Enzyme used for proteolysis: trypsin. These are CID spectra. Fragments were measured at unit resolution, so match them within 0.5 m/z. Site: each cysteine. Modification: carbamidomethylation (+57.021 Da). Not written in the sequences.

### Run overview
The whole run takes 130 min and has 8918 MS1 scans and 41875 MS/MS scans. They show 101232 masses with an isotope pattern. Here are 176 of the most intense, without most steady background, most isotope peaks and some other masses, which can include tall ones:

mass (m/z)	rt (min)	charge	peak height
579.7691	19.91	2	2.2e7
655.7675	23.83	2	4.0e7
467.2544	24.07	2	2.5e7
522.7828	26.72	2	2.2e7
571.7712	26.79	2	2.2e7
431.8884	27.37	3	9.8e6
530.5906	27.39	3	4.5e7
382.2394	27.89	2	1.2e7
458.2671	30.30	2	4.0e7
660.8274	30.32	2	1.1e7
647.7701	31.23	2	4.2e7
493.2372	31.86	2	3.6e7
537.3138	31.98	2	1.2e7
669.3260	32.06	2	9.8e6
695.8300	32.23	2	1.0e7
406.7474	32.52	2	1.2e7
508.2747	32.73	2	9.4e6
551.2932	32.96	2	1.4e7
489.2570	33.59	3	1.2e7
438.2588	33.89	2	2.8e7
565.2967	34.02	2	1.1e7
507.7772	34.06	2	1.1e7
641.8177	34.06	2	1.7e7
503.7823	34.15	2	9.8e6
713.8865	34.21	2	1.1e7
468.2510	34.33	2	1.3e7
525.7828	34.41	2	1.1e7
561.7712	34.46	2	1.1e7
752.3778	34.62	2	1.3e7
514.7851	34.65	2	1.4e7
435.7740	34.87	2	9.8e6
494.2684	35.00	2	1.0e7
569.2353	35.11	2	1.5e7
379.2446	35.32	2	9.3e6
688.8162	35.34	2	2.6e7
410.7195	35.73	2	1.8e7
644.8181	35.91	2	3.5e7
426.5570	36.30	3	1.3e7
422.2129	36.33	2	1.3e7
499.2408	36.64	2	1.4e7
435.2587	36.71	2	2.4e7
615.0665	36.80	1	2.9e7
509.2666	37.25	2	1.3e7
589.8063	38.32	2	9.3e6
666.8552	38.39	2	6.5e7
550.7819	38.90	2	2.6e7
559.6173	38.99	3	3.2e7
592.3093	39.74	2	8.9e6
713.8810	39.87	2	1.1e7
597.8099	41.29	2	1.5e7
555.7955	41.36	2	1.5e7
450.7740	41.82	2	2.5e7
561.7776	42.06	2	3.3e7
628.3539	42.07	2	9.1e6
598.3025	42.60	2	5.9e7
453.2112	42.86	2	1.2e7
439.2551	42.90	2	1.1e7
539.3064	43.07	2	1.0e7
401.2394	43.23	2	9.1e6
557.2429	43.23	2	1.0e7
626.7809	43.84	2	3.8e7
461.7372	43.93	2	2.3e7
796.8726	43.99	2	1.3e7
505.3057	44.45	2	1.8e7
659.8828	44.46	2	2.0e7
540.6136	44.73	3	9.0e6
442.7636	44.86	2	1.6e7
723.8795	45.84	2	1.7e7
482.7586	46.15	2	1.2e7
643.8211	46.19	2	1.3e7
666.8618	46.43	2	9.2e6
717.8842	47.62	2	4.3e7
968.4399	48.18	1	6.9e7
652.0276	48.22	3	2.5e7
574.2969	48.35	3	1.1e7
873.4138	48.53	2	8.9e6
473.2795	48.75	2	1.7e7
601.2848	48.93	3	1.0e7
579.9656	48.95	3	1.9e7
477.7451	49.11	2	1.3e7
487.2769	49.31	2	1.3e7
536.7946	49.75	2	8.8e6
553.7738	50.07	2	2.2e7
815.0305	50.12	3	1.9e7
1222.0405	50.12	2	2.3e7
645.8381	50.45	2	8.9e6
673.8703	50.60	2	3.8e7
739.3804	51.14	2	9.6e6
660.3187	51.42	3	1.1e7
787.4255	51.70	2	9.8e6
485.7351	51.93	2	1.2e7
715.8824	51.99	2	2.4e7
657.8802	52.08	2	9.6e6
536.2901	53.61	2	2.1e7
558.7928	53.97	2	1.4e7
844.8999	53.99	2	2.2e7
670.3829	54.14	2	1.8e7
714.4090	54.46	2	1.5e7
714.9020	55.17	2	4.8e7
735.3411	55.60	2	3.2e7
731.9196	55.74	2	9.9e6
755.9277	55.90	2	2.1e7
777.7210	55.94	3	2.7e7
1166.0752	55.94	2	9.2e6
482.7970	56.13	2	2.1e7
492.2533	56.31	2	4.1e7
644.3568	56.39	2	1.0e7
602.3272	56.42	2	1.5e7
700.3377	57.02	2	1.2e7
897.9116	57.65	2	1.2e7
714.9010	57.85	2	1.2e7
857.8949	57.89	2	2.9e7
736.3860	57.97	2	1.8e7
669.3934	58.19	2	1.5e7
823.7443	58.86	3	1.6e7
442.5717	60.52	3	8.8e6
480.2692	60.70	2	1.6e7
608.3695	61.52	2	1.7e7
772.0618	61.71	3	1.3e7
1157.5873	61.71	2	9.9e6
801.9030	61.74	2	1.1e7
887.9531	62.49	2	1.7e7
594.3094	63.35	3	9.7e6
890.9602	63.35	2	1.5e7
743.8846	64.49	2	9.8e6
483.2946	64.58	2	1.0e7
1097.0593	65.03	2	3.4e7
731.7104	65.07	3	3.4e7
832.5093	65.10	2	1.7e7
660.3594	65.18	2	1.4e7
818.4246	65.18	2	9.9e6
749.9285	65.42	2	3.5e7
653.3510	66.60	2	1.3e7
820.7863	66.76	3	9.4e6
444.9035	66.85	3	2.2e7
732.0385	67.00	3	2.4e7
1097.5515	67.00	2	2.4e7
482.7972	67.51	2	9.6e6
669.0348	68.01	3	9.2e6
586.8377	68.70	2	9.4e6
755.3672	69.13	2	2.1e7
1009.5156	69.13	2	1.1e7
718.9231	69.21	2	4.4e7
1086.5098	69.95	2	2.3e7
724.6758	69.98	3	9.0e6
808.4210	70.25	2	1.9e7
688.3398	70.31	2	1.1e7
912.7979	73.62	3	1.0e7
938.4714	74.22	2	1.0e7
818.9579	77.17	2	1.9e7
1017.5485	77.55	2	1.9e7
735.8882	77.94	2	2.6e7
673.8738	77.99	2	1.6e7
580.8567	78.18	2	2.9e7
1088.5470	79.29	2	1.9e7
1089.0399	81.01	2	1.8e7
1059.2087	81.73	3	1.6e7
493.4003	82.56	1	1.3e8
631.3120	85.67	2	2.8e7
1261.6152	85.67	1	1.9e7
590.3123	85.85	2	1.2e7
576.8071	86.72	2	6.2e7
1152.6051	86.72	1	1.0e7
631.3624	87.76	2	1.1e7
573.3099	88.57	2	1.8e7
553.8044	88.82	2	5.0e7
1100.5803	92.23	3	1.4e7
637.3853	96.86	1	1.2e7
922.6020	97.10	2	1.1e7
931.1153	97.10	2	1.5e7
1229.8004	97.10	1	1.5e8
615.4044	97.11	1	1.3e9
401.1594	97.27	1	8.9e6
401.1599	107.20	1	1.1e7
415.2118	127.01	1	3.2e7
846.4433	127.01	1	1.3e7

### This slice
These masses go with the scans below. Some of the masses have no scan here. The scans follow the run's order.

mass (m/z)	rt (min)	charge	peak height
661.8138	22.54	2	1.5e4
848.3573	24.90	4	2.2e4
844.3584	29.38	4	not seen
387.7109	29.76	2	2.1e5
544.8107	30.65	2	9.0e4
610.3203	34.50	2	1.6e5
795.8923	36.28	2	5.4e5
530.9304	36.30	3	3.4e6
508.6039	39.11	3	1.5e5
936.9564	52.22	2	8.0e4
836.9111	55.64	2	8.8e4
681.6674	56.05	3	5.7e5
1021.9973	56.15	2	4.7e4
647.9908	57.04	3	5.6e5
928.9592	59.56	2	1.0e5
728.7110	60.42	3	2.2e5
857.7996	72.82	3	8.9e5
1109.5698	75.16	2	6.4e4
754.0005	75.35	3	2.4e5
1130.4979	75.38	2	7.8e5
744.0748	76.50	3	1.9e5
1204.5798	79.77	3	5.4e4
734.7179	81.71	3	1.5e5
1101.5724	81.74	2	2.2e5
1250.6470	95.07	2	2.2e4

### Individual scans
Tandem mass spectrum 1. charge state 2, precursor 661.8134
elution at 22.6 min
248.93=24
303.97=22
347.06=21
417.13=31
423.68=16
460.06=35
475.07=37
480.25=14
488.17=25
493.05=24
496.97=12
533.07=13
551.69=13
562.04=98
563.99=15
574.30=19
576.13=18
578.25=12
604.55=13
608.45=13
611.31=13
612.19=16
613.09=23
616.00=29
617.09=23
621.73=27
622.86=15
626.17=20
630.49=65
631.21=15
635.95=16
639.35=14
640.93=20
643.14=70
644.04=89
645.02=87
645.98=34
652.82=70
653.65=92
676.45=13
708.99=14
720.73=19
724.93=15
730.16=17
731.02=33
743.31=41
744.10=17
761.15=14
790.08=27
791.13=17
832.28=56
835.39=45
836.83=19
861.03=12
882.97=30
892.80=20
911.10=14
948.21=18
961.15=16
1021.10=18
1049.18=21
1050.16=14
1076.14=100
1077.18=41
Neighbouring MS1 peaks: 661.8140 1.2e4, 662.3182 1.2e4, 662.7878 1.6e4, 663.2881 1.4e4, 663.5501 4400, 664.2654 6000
Peak identities: 562.04: y5, 644.04: b7-H2O or y6-NH3, 652.82: precursor-H2O++, 475.07: y4, 790.08: y7, 347.06: y3 or a4, 1049.18: y10, 948.21: y9, 791.13: y7 iso1, 761.15: b8, 1050.16: y10 iso1, 533.07: b6
Call: SSVTSAEVSQDGR (confidence 99%)

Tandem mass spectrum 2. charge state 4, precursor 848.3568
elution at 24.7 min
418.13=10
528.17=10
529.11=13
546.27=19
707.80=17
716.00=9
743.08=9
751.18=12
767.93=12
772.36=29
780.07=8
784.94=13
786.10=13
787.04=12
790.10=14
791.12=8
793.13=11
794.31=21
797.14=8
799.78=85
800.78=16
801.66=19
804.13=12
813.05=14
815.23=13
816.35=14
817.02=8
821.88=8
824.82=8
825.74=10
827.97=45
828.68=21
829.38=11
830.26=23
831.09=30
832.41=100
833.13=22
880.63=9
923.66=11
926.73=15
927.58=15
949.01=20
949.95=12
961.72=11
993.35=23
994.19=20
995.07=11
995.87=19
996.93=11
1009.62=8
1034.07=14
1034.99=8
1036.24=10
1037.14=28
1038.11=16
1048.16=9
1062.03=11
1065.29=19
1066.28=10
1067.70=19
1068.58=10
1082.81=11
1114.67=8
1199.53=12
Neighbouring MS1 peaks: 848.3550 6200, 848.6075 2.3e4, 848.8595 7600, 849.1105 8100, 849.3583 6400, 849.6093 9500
Peak identities: 799.78: y21+++, 827.97: y14-H2O++, 772.36: y13++ or y7-H2O, 993.35: y17++, 546.27: y5 or b9++, 790.10: y7, 529.11: y5-NH3, 751.18: b6, 418.13: y4, 528.17: y5-H2O, 791.12: y7 iso1, 1114.67: b19++
Call: (ac)-M(ox)DTTDEKDPNISGQKEEDHQDEEDQPSSK (confidence 99%)

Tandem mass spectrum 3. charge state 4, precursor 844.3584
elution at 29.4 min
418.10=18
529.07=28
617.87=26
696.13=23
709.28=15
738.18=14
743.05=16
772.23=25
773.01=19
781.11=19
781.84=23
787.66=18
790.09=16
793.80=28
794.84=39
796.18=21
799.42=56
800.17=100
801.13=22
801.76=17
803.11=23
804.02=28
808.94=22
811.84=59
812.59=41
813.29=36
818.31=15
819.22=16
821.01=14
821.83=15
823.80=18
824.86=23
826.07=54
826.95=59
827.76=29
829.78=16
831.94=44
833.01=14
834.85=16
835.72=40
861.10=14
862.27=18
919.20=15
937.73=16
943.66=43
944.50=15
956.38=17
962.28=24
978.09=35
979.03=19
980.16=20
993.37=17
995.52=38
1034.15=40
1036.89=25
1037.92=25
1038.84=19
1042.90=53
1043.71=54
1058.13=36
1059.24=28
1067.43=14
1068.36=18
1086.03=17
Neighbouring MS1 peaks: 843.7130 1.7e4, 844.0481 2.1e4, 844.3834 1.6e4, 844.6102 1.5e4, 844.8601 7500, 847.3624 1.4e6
Peak identities: 1034.15: y9, 1036.89: y18++, 418.10: y4, 993.37: y17++
Call: (ac)-MDTTDEKDPNISGQKEEDHQDEEDQPSSK (confidence 98%)

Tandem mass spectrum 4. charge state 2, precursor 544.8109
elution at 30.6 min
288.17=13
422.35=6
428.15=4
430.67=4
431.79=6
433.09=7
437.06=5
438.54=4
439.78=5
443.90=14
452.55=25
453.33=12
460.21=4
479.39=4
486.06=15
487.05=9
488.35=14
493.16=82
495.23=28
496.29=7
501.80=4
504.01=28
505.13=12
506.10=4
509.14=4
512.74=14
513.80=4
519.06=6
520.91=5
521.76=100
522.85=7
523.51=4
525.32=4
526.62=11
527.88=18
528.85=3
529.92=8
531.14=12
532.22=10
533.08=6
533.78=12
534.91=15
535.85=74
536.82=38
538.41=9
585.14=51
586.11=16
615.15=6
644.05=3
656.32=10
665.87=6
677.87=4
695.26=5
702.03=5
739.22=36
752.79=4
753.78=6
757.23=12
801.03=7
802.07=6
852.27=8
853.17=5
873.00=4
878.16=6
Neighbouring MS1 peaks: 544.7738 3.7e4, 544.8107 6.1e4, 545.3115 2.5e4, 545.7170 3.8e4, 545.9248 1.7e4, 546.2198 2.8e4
Peak identities: 535.85: precursor-H2O++, 585.14: y5, 504.01: b5, 452.55: y8++, 586.11: y5 iso1, 486.06: b5-H2O, 505.13: b5 iso1, 757.23: y7, 656.32: y6, 433.09: b4
Call: IAM(ox)TAPVITR (confidence 35%)

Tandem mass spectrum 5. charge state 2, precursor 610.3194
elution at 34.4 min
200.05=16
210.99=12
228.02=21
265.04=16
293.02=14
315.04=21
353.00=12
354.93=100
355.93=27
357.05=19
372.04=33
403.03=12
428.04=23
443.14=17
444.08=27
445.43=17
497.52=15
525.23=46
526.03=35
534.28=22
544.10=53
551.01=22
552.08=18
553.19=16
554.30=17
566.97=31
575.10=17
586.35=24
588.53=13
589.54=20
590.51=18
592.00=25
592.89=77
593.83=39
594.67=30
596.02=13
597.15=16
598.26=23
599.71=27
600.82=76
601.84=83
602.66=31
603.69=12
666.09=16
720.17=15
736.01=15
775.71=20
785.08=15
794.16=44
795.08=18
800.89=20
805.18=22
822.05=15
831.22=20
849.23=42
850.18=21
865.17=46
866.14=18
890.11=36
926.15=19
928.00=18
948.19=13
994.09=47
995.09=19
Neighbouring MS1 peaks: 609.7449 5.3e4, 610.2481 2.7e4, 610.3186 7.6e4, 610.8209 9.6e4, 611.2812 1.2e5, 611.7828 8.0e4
Peak identities: 525.23: y10++, 849.23: y8, 372.04: y4, 315.04: y3, 850.18: y8 iso1, 443.14: y5, 200.05: y2-H2O, 720.17: y7
Call: GITVENYAGPAK (confidence 99%)

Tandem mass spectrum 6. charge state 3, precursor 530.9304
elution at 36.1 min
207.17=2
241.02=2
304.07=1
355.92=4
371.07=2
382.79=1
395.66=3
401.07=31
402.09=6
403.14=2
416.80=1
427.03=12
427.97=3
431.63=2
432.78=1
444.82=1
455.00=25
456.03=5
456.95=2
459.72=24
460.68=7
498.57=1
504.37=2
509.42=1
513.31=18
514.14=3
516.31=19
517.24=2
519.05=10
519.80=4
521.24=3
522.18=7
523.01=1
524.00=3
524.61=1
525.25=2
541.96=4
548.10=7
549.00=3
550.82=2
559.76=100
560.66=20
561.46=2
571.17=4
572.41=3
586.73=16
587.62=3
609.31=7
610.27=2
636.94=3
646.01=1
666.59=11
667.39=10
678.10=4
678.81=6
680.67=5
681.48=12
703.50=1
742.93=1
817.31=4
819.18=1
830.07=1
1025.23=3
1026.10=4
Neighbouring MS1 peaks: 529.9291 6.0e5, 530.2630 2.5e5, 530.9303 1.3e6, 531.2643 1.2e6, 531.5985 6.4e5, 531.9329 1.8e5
Peak identities: 559.76: y10++, 401.07: y3, 455.00: b4-H2O, 459.72: y8++, 516.31: y9++, 513.31: b10-H2O++, 586.73: b11-H2O++, 666.59: y12++, 548.10: y4, 522.18: b10++, 609.31: y11++, 402.09: y3 iso1, 456.03: b4-H2O iso1, 355.92: b3-H2O, 395.66: y6++, 549.00: y4 iso1
Call: EEDVSLGANKFPER (confidence 99%)

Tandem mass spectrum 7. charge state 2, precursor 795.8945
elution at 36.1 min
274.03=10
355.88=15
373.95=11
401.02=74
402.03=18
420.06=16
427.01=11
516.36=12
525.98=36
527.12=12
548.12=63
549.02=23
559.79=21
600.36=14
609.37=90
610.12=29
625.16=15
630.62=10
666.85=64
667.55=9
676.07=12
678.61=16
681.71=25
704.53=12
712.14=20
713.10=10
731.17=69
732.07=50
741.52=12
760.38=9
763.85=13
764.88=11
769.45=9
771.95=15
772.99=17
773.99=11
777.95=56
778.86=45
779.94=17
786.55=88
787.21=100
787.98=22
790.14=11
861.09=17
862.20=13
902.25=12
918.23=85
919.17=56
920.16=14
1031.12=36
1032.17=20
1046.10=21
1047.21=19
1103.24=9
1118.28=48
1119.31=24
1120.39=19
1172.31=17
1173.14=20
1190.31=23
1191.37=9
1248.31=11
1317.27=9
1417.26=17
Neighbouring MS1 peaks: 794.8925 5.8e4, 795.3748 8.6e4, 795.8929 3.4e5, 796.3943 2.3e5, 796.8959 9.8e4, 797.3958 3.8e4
The same neutral mass as scan 6, at another charge and at about the same time. Shared peaks include scan 6's y3, y4, y9++, y11++ and y12++.
Peak identities: 609.37: y11++, 786.55: precursor-H2O++, 918.23: y8, 401.02: y3, 731.17: y13++, 666.85: y12++, 548.12: y4, 919.17: y8 iso1, 1118.28: y10, 1031.12: y9, 1119.31: y10 iso1, 1190.31: b11, 549.02: y4 iso1, 559.79: y10++ or b5, 712.14: b7-H2O, 1032.17: y9 iso1, 402.03: y3 iso1, 1172.31: b11-H2O, 861.09: y7, 355.88: b3-H2O, 516.36: y9++, 676.07: y5, 790.14: y6, 373.95: b3, 713.10: b7-H2O iso1, 1191.37: b11 iso1
Call: EEDVSLGANKFPER (confidence 99%)

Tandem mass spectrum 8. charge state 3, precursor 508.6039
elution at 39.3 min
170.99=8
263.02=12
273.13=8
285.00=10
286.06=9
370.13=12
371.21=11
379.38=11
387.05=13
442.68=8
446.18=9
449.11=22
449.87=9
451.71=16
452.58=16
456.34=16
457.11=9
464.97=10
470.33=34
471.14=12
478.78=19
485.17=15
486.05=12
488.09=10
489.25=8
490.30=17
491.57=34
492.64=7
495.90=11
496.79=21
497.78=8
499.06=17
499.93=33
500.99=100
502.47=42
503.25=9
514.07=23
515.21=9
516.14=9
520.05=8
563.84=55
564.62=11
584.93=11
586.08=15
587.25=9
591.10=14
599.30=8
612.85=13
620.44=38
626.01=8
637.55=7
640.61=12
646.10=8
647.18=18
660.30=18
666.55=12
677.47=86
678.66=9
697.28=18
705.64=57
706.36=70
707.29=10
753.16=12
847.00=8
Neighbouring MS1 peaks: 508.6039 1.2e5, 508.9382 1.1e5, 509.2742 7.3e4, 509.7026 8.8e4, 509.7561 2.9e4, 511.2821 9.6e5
Peak identities: 677.47: y11++ or y5, 706.36: y12++, 563.84: y9++, 502.47: precursor-H2O+++, 620.44: y10++, 514.07: y4, 660.30: y5-NH3, 485.17: b5, 285.00: b3, 515.21: y4 iso1, 170.99: b2, 520.05: y8++
Call: IGNLSFQSYRPNK (confidence 70%)

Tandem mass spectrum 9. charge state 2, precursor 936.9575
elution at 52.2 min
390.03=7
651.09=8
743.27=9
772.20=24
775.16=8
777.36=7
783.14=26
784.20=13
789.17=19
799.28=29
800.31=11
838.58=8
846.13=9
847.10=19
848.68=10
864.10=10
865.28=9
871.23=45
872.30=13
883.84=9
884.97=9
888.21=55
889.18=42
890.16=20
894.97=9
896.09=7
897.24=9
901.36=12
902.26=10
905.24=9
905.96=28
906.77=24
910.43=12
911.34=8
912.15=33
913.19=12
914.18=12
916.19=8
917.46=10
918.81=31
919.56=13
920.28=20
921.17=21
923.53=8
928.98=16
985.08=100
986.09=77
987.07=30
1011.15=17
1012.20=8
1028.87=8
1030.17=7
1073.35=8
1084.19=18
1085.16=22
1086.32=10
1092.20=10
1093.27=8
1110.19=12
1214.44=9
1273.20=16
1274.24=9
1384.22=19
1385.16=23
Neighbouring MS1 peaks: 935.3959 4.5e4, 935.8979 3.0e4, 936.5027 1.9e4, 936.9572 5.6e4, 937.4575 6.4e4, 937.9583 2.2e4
Peak identities: 985.08: y9, 986.09: y9 iso1, 888.21: y8 or b8, 871.23: b8-NH3, 783.14: y7-H2O, 772.20: b7-NH3, 789.17: b7, 1384.22: y13, 1084.19: y10, 784.20: y7-H2O iso1, 872.30: b8-NH3 iso1, 390.03: b3
Call: YILVGNEVPSYM(ox)SEGAK (confidence 90%)

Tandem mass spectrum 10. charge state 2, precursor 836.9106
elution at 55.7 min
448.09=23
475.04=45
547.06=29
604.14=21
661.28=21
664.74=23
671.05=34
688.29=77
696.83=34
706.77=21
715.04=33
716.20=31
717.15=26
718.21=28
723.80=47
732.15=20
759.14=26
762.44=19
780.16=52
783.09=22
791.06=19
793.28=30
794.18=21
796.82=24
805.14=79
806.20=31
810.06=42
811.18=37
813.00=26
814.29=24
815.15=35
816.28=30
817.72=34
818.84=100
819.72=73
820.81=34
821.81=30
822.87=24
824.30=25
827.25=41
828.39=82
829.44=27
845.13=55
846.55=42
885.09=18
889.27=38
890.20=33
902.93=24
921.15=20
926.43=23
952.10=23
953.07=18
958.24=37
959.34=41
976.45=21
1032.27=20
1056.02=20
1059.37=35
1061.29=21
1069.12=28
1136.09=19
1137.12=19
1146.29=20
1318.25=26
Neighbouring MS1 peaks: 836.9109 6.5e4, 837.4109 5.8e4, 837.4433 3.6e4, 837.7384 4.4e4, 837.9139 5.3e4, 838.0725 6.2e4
Peak identities: 845.13: y7, 475.04: y4, 958.24: y8, 1059.37: y9, 715.04: b7, 604.14: y5
Call: DQAADLTIQLENADR (confidence 90%)

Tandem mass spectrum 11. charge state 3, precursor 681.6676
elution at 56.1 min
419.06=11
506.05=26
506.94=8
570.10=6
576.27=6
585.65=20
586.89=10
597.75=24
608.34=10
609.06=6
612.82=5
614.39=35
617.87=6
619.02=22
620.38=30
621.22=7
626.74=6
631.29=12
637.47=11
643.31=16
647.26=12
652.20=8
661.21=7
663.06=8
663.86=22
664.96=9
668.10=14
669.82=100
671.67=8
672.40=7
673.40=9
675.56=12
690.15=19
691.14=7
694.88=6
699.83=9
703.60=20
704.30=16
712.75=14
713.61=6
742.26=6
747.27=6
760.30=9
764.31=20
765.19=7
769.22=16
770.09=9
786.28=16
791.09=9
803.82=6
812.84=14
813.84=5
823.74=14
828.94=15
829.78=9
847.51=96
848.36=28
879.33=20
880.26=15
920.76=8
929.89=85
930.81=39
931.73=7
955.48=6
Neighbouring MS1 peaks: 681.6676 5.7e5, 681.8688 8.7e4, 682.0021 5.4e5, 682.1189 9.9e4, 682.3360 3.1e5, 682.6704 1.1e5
Peak identities: 929.89: y16++, 506.05: y4, 619.02: y5, 879.33: y15++, 585.65: y10++, 764.31: y13++, 690.15: y6, 643.31: y11++, 769.22: b14++, 828.94: y14++, 712.75: b13++, 812.84: b15++, 419.06: y3, 791.09: y7, 699.83: y12++, 506.94: y4 iso1, 691.14: y6 iso1, 955.48: b17++, 626.74: b11++, 570.10: b10++
Call: ALTTEEIDEHLTAISERD (confidence 99%)

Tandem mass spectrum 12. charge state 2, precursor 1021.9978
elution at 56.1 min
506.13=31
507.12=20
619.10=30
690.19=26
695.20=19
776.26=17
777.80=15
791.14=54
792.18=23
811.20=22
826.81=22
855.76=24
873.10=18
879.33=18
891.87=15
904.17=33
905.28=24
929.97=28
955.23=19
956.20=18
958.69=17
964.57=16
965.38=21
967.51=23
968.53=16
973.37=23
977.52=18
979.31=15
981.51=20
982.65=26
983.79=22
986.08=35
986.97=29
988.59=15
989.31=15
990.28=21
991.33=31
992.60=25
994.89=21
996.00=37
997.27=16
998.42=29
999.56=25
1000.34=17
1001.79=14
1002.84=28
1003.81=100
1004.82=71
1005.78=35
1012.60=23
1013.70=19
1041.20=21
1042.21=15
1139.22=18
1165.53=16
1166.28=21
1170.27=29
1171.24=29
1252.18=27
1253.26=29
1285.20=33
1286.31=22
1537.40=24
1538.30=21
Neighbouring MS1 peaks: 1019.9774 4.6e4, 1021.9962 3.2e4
Same neutral mass as scan 11, at another charge and at about the same time. Recurring here: that scan's y4, y5, y6, y7, y15++ and y16++.
Peak identities: 791.14: y7, 986.08: y17++, 1285.20: y11, 904.17: y8, 506.13: y4, 619.10: y5, 1170.27: y10, 929.97: y16++, 1252.18: b11, 690.19: y6, 1537.40: b14, 905.28: y8 iso1, 792.18: y7 iso1, 1012.60: precursor-H2O++, 1286.31: y11 iso1, 1538.30: b14 iso1, 1041.20: y9, 873.10: b8, 1139.22: b10, 879.33: y15++, 1042.21: y9 iso1
Call: ALTTEEIDEHLTAISERD (confidence 99%)

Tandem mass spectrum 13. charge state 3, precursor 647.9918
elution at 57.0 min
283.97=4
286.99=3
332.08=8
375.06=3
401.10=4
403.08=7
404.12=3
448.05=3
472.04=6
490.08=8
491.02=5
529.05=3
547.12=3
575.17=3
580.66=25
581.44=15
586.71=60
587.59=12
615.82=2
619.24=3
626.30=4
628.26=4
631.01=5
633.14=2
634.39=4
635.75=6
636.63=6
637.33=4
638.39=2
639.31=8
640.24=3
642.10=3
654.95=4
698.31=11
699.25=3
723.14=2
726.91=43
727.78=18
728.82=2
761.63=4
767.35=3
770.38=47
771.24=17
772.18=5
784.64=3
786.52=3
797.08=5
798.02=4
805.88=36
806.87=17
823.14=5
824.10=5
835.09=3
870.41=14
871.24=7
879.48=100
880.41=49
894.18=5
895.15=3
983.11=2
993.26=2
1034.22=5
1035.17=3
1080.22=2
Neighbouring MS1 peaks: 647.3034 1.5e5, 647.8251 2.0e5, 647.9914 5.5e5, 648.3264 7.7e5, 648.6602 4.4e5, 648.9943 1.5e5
Peak identities: 879.48: y16++, 586.71: y16+++ or b12-H2O++, 770.38: y14++, 726.91: y13++, 805.88: y15++ or b15++, 580.66: y16-H2O+++, 870.41: y16-H2O++, 698.31: y12++, 490.08: b5, 403.08: b4, 654.95: y11++, 547.12: b6, 404.12: b4 iso1, 993.26: b10
Call: AIFASGSPFDPVEYEGKK (confidence 90%)

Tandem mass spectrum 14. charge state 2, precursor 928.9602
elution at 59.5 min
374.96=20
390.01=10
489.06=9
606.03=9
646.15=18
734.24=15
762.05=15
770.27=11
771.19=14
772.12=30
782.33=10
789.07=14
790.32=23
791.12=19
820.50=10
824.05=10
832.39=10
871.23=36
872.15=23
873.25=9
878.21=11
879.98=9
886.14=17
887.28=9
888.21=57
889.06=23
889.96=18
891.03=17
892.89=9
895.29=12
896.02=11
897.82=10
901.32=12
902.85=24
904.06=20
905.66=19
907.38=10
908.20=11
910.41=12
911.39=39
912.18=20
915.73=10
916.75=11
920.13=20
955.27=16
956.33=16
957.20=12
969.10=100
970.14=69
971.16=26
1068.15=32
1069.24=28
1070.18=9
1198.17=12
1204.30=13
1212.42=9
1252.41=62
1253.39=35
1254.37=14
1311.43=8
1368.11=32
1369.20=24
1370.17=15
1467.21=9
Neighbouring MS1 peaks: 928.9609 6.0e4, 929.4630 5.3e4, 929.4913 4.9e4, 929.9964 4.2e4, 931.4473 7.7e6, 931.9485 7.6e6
Relative to scan 9, the neutral mass is about 15.99 Da lighter. Recurring here: scan 9's b3 and b7. Moved by the same mass: scan 9's y9 to 969.10, y10 to 1068.15, y13 to 1368.11.
Peak identities: 969.10: y9, 970.14: y9 iso1, 888.21: b8, 871.23: b8-NH3, 1068.15: y10, 1368.11: y13, 772.12: b7-NH3, 1369.20: y13 iso1, 889.06: b8 iso1, 734.24: y14++, 771.19: b7-H2O, 789.07: b7, 390.01: b3, 489.06: b4, 1467.21: y14, 1311.43: y12
Call: YILVGNEVPSYMSEGAK (confidence 90%)

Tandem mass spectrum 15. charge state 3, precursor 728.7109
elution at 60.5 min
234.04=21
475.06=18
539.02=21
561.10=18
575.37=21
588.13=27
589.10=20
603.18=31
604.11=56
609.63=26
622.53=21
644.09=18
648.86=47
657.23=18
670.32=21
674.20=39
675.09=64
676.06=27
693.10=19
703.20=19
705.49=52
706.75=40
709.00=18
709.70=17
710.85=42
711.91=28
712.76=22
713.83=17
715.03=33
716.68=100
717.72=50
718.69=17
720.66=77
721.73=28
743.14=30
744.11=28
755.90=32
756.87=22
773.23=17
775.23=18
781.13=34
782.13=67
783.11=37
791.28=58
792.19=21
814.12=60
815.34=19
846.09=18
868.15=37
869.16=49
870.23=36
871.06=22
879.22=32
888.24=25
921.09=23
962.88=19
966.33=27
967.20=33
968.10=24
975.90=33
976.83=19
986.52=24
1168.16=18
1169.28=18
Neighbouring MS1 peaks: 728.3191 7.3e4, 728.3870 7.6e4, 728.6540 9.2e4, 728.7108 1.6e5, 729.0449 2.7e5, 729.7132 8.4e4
Peak identities: 791.28: y14++ or b14++, 604.11: y5, 705.49: y12++, 648.86: y11++, 674.20: b6, 975.90: b17++, 755.90: y13++, 879.22: y7, 603.18: b5, 966.33: y8, 609.63: b11++, 888.24: b8, 234.04: y2, 657.23: b6-NH3, 775.23: b7
Call: LKDFVATLQSDSFQQEISK (confidence 99%)

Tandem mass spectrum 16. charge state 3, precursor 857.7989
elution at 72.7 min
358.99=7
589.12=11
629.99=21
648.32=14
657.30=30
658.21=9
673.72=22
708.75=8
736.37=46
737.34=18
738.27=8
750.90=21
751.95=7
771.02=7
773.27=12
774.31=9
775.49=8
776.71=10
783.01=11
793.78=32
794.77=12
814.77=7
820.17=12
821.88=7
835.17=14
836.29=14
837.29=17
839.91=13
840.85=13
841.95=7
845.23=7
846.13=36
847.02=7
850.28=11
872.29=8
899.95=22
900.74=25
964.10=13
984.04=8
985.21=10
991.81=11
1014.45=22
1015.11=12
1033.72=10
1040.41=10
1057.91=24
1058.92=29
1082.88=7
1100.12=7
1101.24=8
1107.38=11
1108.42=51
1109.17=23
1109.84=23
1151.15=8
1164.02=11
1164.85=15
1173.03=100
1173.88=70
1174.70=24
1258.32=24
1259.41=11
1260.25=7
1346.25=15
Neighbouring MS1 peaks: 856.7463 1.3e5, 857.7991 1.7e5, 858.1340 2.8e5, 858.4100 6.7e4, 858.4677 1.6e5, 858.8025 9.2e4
Peak identities: 1173.03: y20++, 1108.42: y19++, 736.37: y12++, 793.78: y13++, 657.30: b12++, 1014.45: y17++, 899.95: y15++, 629.99: y10++, 648.32: b12-H2O++, 964.10: y16++, 773.27: b7, 589.12: y5, 1033.72: b18-H2O++, 872.29: b8
Call: ILETSTQVIDGRPYYFVTVLTR (confidence 99%)

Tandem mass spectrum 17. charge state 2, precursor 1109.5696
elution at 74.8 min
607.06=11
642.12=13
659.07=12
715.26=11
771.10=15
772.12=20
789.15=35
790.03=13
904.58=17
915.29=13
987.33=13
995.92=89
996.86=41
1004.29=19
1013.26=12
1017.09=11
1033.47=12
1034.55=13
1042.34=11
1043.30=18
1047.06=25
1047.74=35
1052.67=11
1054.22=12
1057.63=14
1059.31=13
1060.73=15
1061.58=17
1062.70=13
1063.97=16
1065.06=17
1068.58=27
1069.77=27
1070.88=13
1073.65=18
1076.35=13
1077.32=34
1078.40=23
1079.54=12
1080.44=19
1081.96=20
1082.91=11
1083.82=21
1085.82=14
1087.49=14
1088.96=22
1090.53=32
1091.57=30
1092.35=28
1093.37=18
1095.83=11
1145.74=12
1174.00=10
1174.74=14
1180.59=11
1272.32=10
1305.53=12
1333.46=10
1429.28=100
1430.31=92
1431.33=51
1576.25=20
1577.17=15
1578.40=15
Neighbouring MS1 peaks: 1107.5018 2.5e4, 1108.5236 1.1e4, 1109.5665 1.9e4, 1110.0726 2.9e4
Peak identities: 995.92: y18++, 789.15: y14++ or b7, 642.12: b6
Call: LNPTSEFPPGLEDTLVLTM(ox)K (confidence 90%)

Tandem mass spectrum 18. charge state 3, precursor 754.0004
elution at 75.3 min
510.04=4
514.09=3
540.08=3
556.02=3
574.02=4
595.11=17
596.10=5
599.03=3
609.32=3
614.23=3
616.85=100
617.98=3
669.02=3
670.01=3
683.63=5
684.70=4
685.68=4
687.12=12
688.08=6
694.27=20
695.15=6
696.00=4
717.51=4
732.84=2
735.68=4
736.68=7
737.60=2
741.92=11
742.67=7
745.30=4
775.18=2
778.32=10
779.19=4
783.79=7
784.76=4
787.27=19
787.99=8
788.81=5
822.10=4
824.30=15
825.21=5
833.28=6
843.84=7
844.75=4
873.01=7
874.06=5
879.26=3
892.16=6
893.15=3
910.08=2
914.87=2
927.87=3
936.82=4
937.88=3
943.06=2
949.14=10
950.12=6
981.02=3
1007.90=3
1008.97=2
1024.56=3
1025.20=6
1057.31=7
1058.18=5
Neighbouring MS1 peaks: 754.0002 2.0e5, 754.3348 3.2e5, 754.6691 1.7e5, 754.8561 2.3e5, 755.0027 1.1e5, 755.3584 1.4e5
Peak identities: 694.27: y6 or y12++, 787.27: y13++, 595.11: y5, 824.30: b15-H2O++, 687.12: b7, 778.32: y7-NH3 or y13-H2O++, 688.08: b7 iso1, 596.10: y5 iso1, 574.02: b6
Call: GADGSWLWCTTDDTVYDAVK (confidence 99%)

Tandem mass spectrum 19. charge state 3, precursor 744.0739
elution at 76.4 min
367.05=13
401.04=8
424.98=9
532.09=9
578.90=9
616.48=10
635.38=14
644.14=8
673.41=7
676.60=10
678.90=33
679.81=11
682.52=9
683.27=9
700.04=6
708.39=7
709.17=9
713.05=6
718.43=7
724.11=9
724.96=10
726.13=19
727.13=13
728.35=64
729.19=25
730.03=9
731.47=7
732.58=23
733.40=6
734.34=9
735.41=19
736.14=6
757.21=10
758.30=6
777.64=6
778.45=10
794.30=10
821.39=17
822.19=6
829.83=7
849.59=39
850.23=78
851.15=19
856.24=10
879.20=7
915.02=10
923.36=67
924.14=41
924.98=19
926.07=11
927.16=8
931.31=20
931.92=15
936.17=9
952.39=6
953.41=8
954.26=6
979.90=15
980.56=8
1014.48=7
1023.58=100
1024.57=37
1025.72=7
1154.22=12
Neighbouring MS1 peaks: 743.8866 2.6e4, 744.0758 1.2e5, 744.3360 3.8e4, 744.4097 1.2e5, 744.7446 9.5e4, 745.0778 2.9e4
Peak identities: 1023.58: y19++, 850.23: y16++, 923.36: y17++, 728.35: y13++, 678.90: y12++, 735.41: b15-H2O++, 821.39: y15++, 979.90: y18++, 635.38: y11++, 578.90: y10++
Call: AISLFGSVVSLNDAIEDPVKR (confidence 99%)

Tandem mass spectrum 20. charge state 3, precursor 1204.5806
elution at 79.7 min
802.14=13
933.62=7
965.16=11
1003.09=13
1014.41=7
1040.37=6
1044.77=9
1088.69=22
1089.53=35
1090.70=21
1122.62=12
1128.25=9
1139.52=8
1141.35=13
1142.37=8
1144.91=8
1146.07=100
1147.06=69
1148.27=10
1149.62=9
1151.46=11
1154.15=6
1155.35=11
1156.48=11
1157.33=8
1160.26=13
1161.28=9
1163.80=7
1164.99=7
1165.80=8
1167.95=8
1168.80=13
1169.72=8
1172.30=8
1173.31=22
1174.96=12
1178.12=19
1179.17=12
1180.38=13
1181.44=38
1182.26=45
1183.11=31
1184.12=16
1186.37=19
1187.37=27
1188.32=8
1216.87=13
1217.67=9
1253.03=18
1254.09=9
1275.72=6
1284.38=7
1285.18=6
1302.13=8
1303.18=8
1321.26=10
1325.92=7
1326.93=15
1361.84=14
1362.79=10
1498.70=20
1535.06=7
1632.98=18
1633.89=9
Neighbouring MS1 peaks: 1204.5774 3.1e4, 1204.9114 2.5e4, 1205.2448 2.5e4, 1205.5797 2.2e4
Peak identities: 1146.07: y20++, 1181.44: y21++, 1498.70: y27++, 1253.03: y23++, 1632.98: y30++, 1361.84: y25++, 965.16: b20-H2O++, 1128.25: b23-H2O++, 1014.41: b21-H2O++, 933.62: y16++, 1040.37: y18++
Call: SASTPTACLAM(ox)AAAPDNVNSVLNVIANMQQQNHR via the M+1 peak (confidence 85%)

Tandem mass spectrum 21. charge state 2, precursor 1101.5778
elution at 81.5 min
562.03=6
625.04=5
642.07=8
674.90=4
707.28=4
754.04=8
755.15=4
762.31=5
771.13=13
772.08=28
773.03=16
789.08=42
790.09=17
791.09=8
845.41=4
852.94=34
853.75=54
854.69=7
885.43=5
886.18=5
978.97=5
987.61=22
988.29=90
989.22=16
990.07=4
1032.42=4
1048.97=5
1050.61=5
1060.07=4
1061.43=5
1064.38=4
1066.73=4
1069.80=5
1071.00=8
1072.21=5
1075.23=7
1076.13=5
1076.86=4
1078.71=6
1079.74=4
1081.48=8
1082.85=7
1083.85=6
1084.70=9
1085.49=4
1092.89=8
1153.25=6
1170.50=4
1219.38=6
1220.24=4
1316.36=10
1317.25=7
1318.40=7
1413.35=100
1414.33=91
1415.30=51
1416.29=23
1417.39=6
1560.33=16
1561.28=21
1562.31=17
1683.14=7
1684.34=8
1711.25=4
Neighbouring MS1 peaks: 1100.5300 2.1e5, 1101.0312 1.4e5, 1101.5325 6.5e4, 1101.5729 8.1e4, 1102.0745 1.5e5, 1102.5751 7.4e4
Peak identities: 1413.35: y13, 1414.33: y13 iso1, 988.29: y18++, 789.08: b7, 772.08: b7-NH3, 790.09: b7 iso1, 773.03: b7-NH3 iso1, 771.13: b7-H2O, 1316.36: y12, 642.07: b6, 1317.25: y12 iso1, 1153.25: b11, 1219.38: y11, 886.18: b8, 625.04: b6-NH3, 1220.24: y11 iso1, 845.41: y15++, 707.28: y13++, 1032.42: y9-NH3
Call: LNPTSEFPPGLEDTLVLTMK (confidence 90%)

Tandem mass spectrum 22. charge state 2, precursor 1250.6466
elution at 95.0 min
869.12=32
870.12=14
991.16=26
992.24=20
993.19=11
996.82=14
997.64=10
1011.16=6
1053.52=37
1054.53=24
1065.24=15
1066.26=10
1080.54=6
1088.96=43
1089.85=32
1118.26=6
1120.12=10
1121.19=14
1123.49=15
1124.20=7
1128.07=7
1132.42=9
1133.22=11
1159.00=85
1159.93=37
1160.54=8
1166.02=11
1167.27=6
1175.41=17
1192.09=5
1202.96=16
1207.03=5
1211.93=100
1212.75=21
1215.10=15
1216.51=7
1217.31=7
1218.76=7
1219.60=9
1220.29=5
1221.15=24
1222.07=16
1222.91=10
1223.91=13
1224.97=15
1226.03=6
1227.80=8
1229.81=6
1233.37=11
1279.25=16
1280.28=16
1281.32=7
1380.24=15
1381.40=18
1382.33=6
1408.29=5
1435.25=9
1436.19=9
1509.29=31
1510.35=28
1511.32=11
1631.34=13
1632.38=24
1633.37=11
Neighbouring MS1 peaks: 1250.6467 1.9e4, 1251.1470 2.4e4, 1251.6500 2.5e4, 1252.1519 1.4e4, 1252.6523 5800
Peak identities: no ion series assigned
Call: unassigned

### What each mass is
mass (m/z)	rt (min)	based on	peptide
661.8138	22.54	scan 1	SSVTSAEVSQDGR
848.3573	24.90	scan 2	(ac)-M(ox)DTTDEKDPNISGQKEEDHQDEEDQPSSK
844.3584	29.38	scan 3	(ac)-MDTTDEKDPNISGQKEEDHQDEEDQPSSK
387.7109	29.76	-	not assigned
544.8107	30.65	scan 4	IAM(ox)TAPVITR (only a guess)
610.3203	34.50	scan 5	GITVENYAGPAK
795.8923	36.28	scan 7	EEDVSLGANKFPER
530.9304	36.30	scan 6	EEDVSLGANKFPER
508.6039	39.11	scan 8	IGNLSFQSYRPNK (uncertain)
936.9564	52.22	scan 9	YILVGNEVPSYM(ox)SEGAK
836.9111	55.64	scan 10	DQAADLTIQLENADR
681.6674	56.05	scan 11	ALTTEEIDEHLTAISERD
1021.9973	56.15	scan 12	ALTTEEIDEHLTAISERD
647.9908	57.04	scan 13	AIFASGSPFDPVEYEGKK
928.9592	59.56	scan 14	YILVGNEVPSYMSEGAK
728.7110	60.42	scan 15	LKDFVATLQSDSFQQEISK
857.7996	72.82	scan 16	ILETSTQVIDGRPYYFVTVLTR
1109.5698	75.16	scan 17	LNPTSEFPPGLEDTLVLTM(ox)K
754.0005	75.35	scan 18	GADGSWLWCTTDDTVYDAVK
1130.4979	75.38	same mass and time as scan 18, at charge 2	GADGSWLWCTTDDTVYDAVK
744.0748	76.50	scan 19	AISLFGSVVSLNDAIEDPVKR
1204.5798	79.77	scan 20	SASTPTACLAM(ox)AAAPDNVNSVLNVIANMQQQNHR via the M+1 peak
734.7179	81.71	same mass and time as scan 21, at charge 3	LNPTSEFPPGLEDTLVLTMK
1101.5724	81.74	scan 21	LNPTSEFPPGLEDTLVLTMK
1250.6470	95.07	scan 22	not assigned